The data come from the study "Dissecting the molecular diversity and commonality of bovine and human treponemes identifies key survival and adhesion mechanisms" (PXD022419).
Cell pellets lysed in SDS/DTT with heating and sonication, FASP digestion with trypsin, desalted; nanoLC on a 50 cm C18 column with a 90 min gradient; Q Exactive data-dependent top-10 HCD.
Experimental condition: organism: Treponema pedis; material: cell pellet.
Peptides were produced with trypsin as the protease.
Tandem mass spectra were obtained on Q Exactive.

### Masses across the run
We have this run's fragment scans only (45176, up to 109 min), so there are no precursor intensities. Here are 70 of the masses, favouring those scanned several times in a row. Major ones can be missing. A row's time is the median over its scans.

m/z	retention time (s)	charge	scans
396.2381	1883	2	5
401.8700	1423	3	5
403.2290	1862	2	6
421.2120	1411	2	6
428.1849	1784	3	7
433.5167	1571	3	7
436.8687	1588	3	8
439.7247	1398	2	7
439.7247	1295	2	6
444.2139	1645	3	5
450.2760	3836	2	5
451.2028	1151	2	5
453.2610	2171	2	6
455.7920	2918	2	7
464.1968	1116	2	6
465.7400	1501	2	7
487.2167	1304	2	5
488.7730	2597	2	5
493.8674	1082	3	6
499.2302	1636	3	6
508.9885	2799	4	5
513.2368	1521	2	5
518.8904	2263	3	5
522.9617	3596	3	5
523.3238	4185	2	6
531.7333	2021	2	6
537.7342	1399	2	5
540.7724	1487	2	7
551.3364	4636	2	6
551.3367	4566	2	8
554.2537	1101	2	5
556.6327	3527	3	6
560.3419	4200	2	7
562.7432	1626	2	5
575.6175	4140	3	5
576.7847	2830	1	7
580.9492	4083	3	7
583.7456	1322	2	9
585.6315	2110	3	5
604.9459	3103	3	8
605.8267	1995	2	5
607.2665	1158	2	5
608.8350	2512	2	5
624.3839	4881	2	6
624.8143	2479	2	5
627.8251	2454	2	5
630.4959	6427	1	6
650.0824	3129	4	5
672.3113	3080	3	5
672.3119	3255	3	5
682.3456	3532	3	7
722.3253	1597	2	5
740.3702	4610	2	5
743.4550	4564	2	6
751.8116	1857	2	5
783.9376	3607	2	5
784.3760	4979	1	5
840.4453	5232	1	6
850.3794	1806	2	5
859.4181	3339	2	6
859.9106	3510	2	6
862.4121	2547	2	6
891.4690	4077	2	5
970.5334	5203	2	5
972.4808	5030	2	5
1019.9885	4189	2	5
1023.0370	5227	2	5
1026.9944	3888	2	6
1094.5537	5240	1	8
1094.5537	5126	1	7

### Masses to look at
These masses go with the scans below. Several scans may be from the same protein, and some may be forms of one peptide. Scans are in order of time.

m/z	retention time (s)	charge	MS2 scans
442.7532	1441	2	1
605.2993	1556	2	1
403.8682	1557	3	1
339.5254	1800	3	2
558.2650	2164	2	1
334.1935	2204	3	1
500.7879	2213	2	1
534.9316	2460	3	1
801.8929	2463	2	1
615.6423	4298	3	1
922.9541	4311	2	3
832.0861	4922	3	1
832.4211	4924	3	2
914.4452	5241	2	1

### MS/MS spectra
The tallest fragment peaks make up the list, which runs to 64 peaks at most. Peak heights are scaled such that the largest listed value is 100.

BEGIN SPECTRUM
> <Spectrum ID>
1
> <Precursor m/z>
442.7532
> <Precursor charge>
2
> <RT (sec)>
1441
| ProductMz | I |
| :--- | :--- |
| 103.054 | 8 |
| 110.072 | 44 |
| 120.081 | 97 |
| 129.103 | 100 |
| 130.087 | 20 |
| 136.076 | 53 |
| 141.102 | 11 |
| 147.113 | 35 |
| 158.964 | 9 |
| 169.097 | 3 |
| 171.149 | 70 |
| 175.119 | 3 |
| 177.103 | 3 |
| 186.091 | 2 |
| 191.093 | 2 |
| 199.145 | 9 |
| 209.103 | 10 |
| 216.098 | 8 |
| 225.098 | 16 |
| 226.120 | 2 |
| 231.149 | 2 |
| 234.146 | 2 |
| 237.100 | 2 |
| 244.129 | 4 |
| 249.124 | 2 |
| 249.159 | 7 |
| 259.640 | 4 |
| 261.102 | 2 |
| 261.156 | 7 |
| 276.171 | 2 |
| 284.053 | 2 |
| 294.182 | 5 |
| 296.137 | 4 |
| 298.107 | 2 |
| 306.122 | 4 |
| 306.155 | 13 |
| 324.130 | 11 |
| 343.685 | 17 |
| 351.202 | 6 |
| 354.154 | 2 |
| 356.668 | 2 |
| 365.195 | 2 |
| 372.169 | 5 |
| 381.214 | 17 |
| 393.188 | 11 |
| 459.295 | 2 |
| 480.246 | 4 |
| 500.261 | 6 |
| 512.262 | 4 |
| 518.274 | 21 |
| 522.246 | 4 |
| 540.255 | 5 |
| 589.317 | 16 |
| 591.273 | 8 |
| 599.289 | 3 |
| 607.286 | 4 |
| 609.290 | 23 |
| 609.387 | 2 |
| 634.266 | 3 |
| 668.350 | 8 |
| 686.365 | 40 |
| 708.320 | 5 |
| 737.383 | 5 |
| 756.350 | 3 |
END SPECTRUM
Peak identities: {"147.113": "y1", "294.182": "y2", "381.214": "y3", "518.274": "y4", "259.640": "y4(2+)", "589.317": "y5", "686.365": "y6", "343.685": "y6(2+)", "199.145": "b2", "129.103": "y1-H2O", "130.087": "y1-NH3", "500.261": "y4-H2O", "668.350": "y6-H2O", "171.149": "a2", "141.102": "int(PA-CO)", "169.097": "int(PA)", "209.103": "int(AH)", "225.098": "int(HS)", "296.137": "int(AHS)", "306.155": "int(PAH)", "354.154": "int(HSF-H2O)", "372.169": "int(HSF)", "393.188": "int(PAHS)", "540.255": "int(PAHSF)", "110.072": "immonium H", "120.081": "immonium F"}
Peptide matches:
  VVPAHSFK	confident
From: prolyl oligopeptidase (TPE_0822, S5ZYW0, Treponema pedis)
Further peaks fit a co-eluting peptide: FKEEGFK (2+), giving b2 276.171, y3 351.202, y4 480.246, y5 609.290, y6 737.383

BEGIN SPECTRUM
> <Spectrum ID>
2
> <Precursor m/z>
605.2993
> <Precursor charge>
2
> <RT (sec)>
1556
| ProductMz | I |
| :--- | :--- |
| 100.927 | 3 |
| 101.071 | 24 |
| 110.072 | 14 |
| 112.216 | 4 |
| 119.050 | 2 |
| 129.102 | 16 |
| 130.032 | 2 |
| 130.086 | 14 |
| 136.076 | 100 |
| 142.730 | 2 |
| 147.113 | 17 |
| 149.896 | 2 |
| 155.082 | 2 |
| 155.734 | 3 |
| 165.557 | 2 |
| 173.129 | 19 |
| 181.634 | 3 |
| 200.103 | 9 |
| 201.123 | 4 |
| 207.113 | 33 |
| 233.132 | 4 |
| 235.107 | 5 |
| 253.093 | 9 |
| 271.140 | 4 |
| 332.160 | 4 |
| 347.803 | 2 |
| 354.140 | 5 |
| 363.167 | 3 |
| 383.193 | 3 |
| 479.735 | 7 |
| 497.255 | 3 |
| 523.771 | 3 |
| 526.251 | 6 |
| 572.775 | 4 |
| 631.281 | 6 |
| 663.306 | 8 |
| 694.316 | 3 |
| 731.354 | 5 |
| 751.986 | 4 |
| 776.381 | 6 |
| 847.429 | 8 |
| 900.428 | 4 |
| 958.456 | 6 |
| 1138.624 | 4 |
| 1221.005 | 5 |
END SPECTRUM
Peak identities: {"147.113": "y1", "526.251": "y4", "663.306": "y5", "332.160": "y5(2+)", "776.381": "y6", "847.429": "y7", "523.771": "y9(2+)", "235.107": "b2", "363.167": "b3", "900.428": "b8", "129.102": "y1-H2O", "130.086": "y1-NH3", "958.456": "y8-NH3", "479.735": "y8-NH3(2+)", "207.113": "a2", "200.103": "int(AQ)", "253.093": "int(HD)", "271.140": "int(AQA)", "354.140": "int(HDT)", "101.071": "immonium Q", "110.072": "immonium H", "136.076": "immonium Y"}
Peptide matches:
  YAQALHDTYK	confident
From: prolyl oligopeptidase (TPE_0822, S5ZYW0, Treponema pedis)

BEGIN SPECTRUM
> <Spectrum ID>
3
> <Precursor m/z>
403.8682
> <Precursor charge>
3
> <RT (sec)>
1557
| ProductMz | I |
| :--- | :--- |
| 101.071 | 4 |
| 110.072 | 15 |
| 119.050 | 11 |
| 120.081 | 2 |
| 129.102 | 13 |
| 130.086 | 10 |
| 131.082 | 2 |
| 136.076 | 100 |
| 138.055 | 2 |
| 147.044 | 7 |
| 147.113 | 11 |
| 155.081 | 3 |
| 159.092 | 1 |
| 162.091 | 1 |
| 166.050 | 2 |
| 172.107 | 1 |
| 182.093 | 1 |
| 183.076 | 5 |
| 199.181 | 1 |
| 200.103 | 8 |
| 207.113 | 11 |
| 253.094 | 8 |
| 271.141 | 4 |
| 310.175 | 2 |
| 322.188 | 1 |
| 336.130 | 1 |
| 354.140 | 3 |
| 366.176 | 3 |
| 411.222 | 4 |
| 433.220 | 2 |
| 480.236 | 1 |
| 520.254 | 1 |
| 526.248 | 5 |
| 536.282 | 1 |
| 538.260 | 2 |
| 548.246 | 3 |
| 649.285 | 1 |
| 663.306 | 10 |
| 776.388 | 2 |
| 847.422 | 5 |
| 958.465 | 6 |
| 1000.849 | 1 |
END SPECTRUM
The same neutral mass as scan 2, at another charge and at about the same time. The peaks in common include scan 2's y1, y4, y5, y6 and y7.
Peak identities: {"147.113": "y1", "310.175": "y2", "411.222": "y3", "526.248": "y4", "663.306": "y5", "776.388": "y6", "847.422": "y7", "129.102": "y1-H2O", "130.086": "y1-NH3", "958.465": "y8-NH3", "207.113": "a2", "172.107": "int(AQ-CO)", "200.103": "int(AQ)", "253.094": "int(HD)", "322.188": "int(ALH)", "336.130": "int(HDT-H2O)", "354.140": "int(HDT)", "366.176": "int(LHD)", "101.071": "immonium Q", "110.072": "immonium H", "136.076": "immonium Y"}
Peptide matches:
  YAQALHDTYK	confident
From: prolyl oligopeptidase (TPE_0822, S5ZYW0, Treponema pedis)

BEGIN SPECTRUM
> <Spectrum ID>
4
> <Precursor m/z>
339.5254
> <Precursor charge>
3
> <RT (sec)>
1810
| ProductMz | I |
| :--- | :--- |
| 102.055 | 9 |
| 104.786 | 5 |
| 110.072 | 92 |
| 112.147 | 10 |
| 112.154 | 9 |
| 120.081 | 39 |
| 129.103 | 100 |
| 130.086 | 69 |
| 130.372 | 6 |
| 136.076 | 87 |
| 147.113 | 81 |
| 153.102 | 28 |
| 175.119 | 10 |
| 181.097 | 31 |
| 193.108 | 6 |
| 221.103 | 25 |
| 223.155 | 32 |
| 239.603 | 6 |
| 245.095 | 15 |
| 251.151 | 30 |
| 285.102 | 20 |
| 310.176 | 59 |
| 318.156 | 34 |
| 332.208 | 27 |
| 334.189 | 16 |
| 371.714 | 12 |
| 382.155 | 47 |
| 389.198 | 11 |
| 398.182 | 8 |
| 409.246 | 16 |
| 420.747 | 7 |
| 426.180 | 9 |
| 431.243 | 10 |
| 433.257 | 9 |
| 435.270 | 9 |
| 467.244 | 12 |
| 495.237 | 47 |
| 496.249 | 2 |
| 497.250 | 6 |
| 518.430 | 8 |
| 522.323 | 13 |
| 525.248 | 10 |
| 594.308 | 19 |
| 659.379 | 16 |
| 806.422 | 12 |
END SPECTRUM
Peak identities: {"147.113": "y1", "310.176": "y2", "409.246": "y3", "522.323": "y4", "659.379": "y5", "806.422": "y6", "495.237": "b4", "129.103": "y1-H2O", "130.086": "y1-NH3", "431.243": "b4-CH4SO", "467.244": "a4", "223.155": "int(HI-CO)", "245.095": "int(PM[+15.9949])", "251.151": "int(HI)", "285.102": "int(M[+15.9949]H)", "382.155": "int(PM[+15.9949]H)", "497.250": "int(M[+15.9949]HIV)", "594.308": "int(PM[+15.9949]HIV)", "110.072": "immonium H", "136.076": "immonium Y"}
Peptide matches:
  IPM[+15.9949]HIVYK	confident
From: prolyl oligopeptidase (TPE_0822, S5ZYW0, Treponema pedis)

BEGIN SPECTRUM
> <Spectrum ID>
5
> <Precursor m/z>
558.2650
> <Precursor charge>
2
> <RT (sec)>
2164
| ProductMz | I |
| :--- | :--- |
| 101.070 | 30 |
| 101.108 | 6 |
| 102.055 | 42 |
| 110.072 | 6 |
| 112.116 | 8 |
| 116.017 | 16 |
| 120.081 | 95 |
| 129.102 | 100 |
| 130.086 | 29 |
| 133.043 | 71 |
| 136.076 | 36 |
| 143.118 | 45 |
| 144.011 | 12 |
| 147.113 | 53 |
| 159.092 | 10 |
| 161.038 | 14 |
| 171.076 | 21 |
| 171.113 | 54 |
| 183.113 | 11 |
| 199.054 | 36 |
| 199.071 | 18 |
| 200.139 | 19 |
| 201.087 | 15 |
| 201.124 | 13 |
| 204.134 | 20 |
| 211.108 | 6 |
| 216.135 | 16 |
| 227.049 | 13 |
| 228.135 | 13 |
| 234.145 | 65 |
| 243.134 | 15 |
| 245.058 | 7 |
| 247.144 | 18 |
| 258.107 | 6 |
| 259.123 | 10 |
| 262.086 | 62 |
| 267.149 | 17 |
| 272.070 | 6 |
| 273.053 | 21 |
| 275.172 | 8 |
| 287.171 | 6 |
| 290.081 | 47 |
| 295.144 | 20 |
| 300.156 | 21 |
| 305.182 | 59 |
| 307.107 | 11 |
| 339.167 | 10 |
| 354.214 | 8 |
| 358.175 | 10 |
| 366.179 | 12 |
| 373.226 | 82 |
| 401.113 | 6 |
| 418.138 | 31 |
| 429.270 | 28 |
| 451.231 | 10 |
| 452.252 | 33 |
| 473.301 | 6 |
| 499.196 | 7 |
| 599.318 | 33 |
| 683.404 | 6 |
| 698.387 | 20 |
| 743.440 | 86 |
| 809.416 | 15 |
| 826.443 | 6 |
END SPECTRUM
Peak identities: {"147.113": "y1", "234.145": "y2", "305.182": "y3", "452.252": "y4", "599.318": "y5", "698.387": "y6", "826.443": "y7", "290.081": "b2", "418.138": "b3", "129.102": "y1-H2O", "130.086": "y1-NH3", "216.135": "y2-H2O", "287.171": "y3-H2O", "809.416": "y7-NH3", "272.070": "b2-H2O", "401.113": "b3-NH3", "499.196": "b4-H2O", "133.043": "a1", "262.086": "a2", "200.139": "int(QV-CO)", "228.135": "int(QV)", "247.144": "int(VF)", "258.107": "int(EQ)", "267.149": "int(FF-CO)", "295.144": "int(FF)", "366.179": "int(FFA)", "101.070": "immonium Q", "101.108": "immonium K", "102.055": "immonium E", "120.081": "immonium F"}
Peptide matches:
  C[+57.0215]EQVFFASK	confident
From: prolyl oligopeptidase (TPE_0822, S5ZYW0, Treponema pedis)

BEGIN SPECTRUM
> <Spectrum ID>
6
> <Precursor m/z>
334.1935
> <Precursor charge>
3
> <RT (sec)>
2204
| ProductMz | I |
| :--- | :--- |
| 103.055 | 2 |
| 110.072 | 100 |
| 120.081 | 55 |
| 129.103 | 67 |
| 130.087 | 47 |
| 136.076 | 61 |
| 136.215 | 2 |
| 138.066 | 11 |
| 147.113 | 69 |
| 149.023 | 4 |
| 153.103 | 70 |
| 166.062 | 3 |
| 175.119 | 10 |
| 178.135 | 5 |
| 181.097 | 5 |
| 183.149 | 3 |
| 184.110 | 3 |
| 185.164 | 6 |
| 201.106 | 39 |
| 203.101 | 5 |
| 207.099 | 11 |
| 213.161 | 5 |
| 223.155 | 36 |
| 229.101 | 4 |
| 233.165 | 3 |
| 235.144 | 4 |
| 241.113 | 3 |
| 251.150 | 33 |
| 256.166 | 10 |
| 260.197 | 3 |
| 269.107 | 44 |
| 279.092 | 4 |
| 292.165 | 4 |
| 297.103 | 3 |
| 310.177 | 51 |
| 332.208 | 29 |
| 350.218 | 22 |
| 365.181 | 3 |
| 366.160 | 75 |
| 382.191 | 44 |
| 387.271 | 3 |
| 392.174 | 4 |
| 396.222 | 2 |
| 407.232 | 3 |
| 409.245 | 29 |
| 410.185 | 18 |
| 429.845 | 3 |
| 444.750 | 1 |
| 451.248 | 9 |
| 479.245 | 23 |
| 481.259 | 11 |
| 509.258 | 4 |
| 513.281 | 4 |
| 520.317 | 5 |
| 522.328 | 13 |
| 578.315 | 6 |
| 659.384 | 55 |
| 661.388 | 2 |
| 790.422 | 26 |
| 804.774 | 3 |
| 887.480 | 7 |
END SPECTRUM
Against scan 4, this peptide measures about 16.00 Da lighter. The peaks in common include that scan's y1, y2, y3, y4 and y5. Shifted by that mass: scan 4's b4 to 479.245, y6 to 790.422.
Peak identities: {"147.113": "y1", "310.177": "y2", "409.245": "y3", "522.328": "y4", "659.384": "y5", "790.422": "y6", "887.480": "y7", "479.245": "b4", "129.103": "y1-H2O", "130.087": "y1-NH3", "292.165": "y2-H2O", "183.149": "a2", "451.248": "a4", "185.164": "int(IV-CO)", "201.106": "int(PM-CO)", "213.161": "int(IV)", "223.155": "int(HI-CO)", "229.101": "int(PM)", "241.113": "int(MH-CO)", "251.150": "int(HI)", "269.107": "int(MH)", "350.218": "int(HIV)", "366.160": "int(PMH)", "382.191": "int(MHI)", "481.259": "int(MHIV)", "513.281": "int(HIVY)", "578.315": "int(PMHIV)", "110.072": "immonium H", "136.076": "immonium Y"}
Peptide matches:
  IPMHIVYK	confident
From: prolyl oligopeptidase (TPE_0822, S5ZYW0, Treponema pedis)

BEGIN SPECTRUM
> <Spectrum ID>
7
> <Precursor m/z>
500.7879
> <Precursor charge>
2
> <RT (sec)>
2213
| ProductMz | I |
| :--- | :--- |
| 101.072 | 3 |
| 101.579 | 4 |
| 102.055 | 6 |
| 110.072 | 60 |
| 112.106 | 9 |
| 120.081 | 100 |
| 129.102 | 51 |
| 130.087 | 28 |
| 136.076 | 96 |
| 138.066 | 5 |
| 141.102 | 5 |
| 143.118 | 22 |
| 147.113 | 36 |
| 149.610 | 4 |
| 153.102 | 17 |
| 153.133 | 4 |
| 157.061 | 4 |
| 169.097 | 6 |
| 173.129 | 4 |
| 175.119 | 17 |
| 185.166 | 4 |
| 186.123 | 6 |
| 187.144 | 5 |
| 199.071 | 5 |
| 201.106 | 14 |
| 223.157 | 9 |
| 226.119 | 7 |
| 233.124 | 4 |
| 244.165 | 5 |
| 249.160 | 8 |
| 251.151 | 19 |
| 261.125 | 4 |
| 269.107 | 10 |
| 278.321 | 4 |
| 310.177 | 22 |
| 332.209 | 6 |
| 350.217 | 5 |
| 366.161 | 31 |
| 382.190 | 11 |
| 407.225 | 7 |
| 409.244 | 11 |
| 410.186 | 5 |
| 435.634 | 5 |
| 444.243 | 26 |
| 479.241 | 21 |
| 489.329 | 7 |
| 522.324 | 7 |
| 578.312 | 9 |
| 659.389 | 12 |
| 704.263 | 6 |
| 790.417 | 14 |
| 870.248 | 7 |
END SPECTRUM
The same neutral mass as scan 6, in a different charge state and at about the same time. Recurring here: scan 6's b4, y1, y2, y3, y4, y5 and y6.
Peak identities: {"147.113": "y1", "310.177": "y2", "409.244": "y3", "522.324": "y4", "659.389": "y5", "790.417": "y6", "444.243": "y7(2+)", "479.241": "b4", "129.102": "y1-H2O", "130.087": "y1-NH3", "223.157": "int(HI-CO)", "251.151": "int(HI)", "269.107": "int(MH)", "350.217": "int(HIV)", "366.161": "int(PMH)", "382.190": "int(MHI)", "578.312": "int(PMHIV)", "110.072": "immonium H", "136.076": "immonium Y"}
Peptide matches:
  IPMHIVYK	confident
From: prolyl oligopeptidase (TPE_0822, S5ZYW0, Treponema pedis)

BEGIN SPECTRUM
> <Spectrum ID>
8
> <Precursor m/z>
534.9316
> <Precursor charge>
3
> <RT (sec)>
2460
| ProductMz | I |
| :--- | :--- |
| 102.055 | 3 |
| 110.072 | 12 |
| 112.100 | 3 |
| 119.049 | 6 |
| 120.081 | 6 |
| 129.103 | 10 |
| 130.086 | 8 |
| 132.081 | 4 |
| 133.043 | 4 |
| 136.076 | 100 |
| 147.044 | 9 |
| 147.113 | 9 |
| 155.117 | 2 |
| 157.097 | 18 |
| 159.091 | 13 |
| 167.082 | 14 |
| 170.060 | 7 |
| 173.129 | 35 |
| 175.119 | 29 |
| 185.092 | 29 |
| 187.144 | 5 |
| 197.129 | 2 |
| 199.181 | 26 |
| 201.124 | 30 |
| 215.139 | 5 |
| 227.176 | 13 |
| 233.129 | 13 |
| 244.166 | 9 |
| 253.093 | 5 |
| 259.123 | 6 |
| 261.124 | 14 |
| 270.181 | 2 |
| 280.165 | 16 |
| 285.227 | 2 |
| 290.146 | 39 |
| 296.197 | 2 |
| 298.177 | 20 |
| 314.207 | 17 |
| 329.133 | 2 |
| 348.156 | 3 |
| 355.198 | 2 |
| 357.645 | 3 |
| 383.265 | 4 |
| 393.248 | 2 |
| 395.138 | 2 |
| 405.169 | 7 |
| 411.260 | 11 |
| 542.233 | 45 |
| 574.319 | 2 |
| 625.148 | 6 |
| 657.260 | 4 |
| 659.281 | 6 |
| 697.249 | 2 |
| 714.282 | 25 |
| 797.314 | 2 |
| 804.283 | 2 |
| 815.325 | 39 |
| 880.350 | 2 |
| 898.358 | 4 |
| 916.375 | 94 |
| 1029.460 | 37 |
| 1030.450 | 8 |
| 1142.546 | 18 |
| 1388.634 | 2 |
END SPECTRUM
Peak identities: {"175.119": "y1", "290.146": "y2", "405.169": "y3", "542.233": "y4", "657.260": "y5", "329.133": "y5(2+)", "714.282": "y6", "357.645": "y6(2+)", "815.325": "y7", "916.375": "y8", "1029.460": "y9", "1142.546": "y10", "261.124": "b2", "348.156": "b3", "574.319": "b5", "697.249": "y6-NH3", "797.314": "y7-H2O", "898.358": "y8-H2O", "233.129": "a2", "157.097": "int(PS-CO)", "167.082": "int(PS-H2O)", "173.129": "int(SI-CO)", "185.092": "int(PS)", "187.144": "int(IT-CO)", "197.129": "int(IT-H2O)", "199.181": "int(IL-CO)", "201.124": "int(SI)", "215.139": "int(IT)", "227.176": "int(IL)", "253.093": "int(DH)", "280.165": "int(PSI-H2O)", "296.197": "int(SIL-H2O)", "298.177": "int(PSI)", "314.207": "int(SIL)", "411.260": "int(PSIL)", "110.072": "immonium H", "136.076": "immonium Y"}
Peptide matches:
  YPSILITTGDHDDR	confident
From: prolyl oligopeptidase (TPE_0822, S5ZYW0, Treponema pedis)

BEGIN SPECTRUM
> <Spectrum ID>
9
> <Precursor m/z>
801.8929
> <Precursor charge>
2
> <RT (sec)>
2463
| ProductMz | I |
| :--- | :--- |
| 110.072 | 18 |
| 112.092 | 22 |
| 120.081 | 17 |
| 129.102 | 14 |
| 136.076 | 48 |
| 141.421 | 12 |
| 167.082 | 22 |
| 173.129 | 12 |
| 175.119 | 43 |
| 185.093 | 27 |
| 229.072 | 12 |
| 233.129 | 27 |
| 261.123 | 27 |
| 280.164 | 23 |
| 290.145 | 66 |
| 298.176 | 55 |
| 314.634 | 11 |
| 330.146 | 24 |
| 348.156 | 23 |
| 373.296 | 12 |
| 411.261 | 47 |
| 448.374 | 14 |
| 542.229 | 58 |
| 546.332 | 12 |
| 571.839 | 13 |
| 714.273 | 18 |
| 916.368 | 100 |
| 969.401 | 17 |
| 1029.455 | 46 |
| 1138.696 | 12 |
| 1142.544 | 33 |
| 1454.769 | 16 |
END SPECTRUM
Same neutral mass as scan 8, in a different charge state and at about the same time. The peaks in common include that scan's b3, y1, y2, y4, y6, y8, y9 and y10.
Peak identities: {"175.119": "y1", "290.145": "y2", "542.229": "y4", "714.273": "y6", "916.368": "y8", "1029.455": "y9", "1142.544": "y10", "261.123": "b2", "348.156": "b3", "330.146": "b3-H2O", "233.129": "a2", "167.082": "int(PS-H2O)", "185.093": "int(PS)", "280.164": "int(PSI-H2O)", "298.176": "int(PSI)", "411.261": "int(PSIL)", "110.072": "immonium H", "136.076": "immonium Y"}
Peptide matches:
  YPSILITTGDHDDR	confident
From: prolyl oligopeptidase (TPE_0822, S5ZYW0, Treponema pedis)

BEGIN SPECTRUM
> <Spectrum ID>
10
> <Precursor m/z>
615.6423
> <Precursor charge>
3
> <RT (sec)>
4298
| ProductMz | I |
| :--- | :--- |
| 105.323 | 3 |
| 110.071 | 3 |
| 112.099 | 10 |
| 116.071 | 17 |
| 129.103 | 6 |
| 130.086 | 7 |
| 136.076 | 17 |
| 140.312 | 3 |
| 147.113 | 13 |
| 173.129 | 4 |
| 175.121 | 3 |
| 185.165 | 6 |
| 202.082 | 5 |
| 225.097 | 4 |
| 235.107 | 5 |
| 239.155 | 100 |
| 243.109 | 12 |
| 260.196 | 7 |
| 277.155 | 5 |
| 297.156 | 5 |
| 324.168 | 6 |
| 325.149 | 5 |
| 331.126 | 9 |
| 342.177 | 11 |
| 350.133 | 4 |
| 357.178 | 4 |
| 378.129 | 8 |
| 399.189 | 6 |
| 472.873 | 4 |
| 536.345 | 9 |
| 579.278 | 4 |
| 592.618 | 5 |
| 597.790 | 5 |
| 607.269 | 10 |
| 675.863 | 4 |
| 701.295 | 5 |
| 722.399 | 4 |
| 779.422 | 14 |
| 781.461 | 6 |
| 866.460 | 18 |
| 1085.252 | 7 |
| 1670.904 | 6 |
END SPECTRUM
Peak identities: {"147.113": "y1", "260.196": "y2", "536.345": "y4", "722.399": "y6", "779.422": "y7", "866.460": "y8", "243.109": "b2", "342.177": "b3", "129.103": "y1-H2O", "130.086": "y1-NH3", "225.097": "b2-H2O", "324.168": "b3-H2O", "325.149": "b3-NH3", "701.295": "b6-H2O", "202.082": "int(SGG)", "331.126": "int(SGGE)", "350.133": "int(GEY)", "378.129": "int(FDD)", "136.076": "immonium Y"}
Peptide matches:
  QNVFDDFISGGEYLIK	confident
From: prolyl oligopeptidase (TPE_0822, S5ZYW0, Treponema pedis)

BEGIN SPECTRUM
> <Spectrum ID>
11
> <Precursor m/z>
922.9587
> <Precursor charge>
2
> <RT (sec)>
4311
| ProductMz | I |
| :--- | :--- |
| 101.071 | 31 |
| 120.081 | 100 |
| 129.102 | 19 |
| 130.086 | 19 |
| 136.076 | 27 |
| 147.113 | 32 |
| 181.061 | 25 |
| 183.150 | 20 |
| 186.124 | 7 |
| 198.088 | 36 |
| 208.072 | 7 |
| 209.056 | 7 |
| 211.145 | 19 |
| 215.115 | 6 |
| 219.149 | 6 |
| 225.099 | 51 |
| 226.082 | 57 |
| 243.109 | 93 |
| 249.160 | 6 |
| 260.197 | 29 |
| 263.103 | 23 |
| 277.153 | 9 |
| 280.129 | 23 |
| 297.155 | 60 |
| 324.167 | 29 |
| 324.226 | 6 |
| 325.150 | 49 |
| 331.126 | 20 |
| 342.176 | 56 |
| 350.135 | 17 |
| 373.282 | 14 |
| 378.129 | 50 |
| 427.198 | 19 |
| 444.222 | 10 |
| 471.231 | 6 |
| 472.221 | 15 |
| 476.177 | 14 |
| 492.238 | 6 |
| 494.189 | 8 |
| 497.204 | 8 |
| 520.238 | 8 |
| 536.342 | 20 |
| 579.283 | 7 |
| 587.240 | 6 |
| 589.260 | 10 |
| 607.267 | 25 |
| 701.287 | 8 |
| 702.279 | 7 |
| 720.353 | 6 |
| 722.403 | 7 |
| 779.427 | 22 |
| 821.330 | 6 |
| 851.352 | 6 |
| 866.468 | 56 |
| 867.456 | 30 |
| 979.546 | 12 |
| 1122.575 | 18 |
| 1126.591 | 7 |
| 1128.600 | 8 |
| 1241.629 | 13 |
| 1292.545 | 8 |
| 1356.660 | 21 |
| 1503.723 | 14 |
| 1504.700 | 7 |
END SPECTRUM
The same neutral mass as scan 10, in a different charge state and at about the same time. Shared peaks include scan 10's b2, b3, y1, y2, y4, y6, y7 and y8.
Peak identities: {"147.113": "y1", "260.197": "y2", "373.282": "y3", "536.342": "y4", "722.403": "y6", "779.427": "y7", "866.468": "y8", "979.546": "y9", "1241.629": "y11", "1356.660": "y12", "1503.723": "y13", "243.109": "b2", "342.176": "b3", "129.102": "y1-H2O", "130.086": "y1-NH3", "225.099": "b2-H2O", "226.082": "b2-NH3", "324.167": "b3-H2O", "325.150": "b3-NH3", "471.231": "b4-H2O", "472.221": "b4-NH3", "587.240": "b5-NH3", "701.287": "b6-H2O", "702.279": "b6-NH3", "1292.545": "b12-NH3", "101.071": "a1", "215.115": "a2", "249.160": "int(YL-CO)", "263.103": "int(FD)", "277.153": "int(YL)", "331.126": "int(SGGE)", "350.135": "int(GEY)", "378.129": "int(FDD)", "120.081": "immonium F", "136.076": "immonium Y"}
Peptide matches:
  QNVFDDFISGGEYLIK	confident
From: prolyl oligopeptidase (TPE_0822, S5ZYW0, Treponema pedis)

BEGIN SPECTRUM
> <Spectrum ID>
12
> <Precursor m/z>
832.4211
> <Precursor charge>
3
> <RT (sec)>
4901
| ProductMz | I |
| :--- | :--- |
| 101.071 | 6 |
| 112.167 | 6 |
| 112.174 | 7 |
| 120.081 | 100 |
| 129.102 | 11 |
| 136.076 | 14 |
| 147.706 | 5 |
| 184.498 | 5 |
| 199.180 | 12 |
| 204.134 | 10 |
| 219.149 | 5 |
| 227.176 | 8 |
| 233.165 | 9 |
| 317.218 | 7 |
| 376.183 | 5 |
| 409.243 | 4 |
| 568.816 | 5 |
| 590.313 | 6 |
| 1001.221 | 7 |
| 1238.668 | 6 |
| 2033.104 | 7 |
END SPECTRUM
Peak identities: {"204.134": "y2", "317.218": "y3", "590.313": "y6", "227.176": "b2", "199.180": "a2", "101.071": "immonium Q", "120.081": "immonium F", "136.076": "immonium Y"}
Peptide matches:
  IIEETADIFSFVFYQTGTDIKG with an M+1 precursor	tentative
From: prolyl oligopeptidase (TPE_0822, S5ZYW0, Treponema pedis), if the peptide is right

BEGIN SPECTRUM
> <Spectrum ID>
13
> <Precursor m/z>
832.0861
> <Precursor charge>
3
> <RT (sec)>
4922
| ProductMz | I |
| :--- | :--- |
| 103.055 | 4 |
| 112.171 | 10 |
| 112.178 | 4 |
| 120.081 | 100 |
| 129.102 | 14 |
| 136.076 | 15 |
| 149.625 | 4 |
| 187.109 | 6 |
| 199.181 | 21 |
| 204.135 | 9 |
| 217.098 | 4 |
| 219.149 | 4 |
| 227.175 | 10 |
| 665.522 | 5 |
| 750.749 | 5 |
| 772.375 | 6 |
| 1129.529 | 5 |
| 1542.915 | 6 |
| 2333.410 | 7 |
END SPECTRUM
Peak identities: {"204.135": "y2", "227.175": "b2", "772.375": "b7", "187.109": "y2-NH3", "199.181": "a2", "120.081": "immonium F", "136.076": "immonium Y"}
Peptide matches:
  IIEETADIFSFVFYQTGTDIKG	tentative
From: prolyl oligopeptidase (TPE_0822, S5ZYW0, Treponema pedis), if the peptide is right

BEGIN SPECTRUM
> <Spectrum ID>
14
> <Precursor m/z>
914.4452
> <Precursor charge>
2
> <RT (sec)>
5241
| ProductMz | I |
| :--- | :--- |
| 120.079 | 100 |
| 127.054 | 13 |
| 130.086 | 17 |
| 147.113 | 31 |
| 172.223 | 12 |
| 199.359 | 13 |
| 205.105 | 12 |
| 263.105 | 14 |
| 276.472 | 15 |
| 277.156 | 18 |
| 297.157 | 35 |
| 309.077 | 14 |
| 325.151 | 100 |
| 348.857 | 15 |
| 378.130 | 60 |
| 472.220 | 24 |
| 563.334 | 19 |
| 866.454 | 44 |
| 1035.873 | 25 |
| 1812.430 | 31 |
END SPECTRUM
Against scan 11, the neutral mass is about 17.03 Da lighter. The peaks in common include that scan's y1 and y8. Moved by the same mass: scan 11's b3 to 325.151.
Peak identities: {"147.113": "y1", "866.454": "y8", "325.151": "b3", "472.220": "b4", "130.086": "y1-NH3", "297.157": "a3", "263.105": "int(FD)", "277.156": "int(YL)", "378.130": "int(FDD)", "120.079": "immonium F"}
Peptide matches:
  [-17.0265]-QNVFDDFISGGEYLIK	fairly confident
From: prolyl oligopeptidase (TPE_0822, S5ZYW0, Treponema pedis)

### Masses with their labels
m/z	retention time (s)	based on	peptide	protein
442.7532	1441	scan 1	VVPAHSFK	prolyl oligopeptidase (S5ZYW0)
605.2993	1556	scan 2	YAQALHDTYK	prolyl oligopeptidase (S5ZYW0)
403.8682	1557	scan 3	YAQALHDTYK	prolyl oligopeptidase (S5ZYW0)
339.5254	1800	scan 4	IPM[+15.9949]HIVYK	prolyl oligopeptidase (S5ZYW0)
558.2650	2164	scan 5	C[+57.0215]EQVFFASK	prolyl oligopeptidase (S5ZYW0)
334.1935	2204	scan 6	IPMHIVYK	prolyl oligopeptidase (S5ZYW0)
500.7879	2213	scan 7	IPMHIVYK	prolyl oligopeptidase (S5ZYW0)
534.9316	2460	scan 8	YPSILITTGDHDDR	prolyl oligopeptidase (S5ZYW0)
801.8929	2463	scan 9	YPSILITTGDHDDR	prolyl oligopeptidase (S5ZYW0)
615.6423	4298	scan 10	QNVFDDFISGGEYLIK	prolyl oligopeptidase (S5ZYW0)
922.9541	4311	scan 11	QNVFDDFISGGEYLIK	prolyl oligopeptidase (S5ZYW0)
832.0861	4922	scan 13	IIEETADIFSFVFYQTGTDIKG (uncertain)	prolyl oligopeptidase (S5ZYW0), if the peptide is right
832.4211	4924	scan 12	IIEETADIFSFVFYQTGTDIKG with an M+1 precursor (uncertain)	prolyl oligopeptidase (S5ZYW0), if the peptide is right
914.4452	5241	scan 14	[-17.0265]-QNVFDDFISGGEYLIK	prolyl oligopeptidase (S5ZYW0)

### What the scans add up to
- Scans 1, 2, 3, 4, 5, 6, 7, 8, 9, 10, 11 and 14: 6 peptides of prolyl oligopeptidase (TPE_0822, S5ZYW0, Treponema pedis). These scans cover residues 422-430, 435-442, 508-523 and 611-642 of its 687 residues. Scans 12 and 13 may belong here too.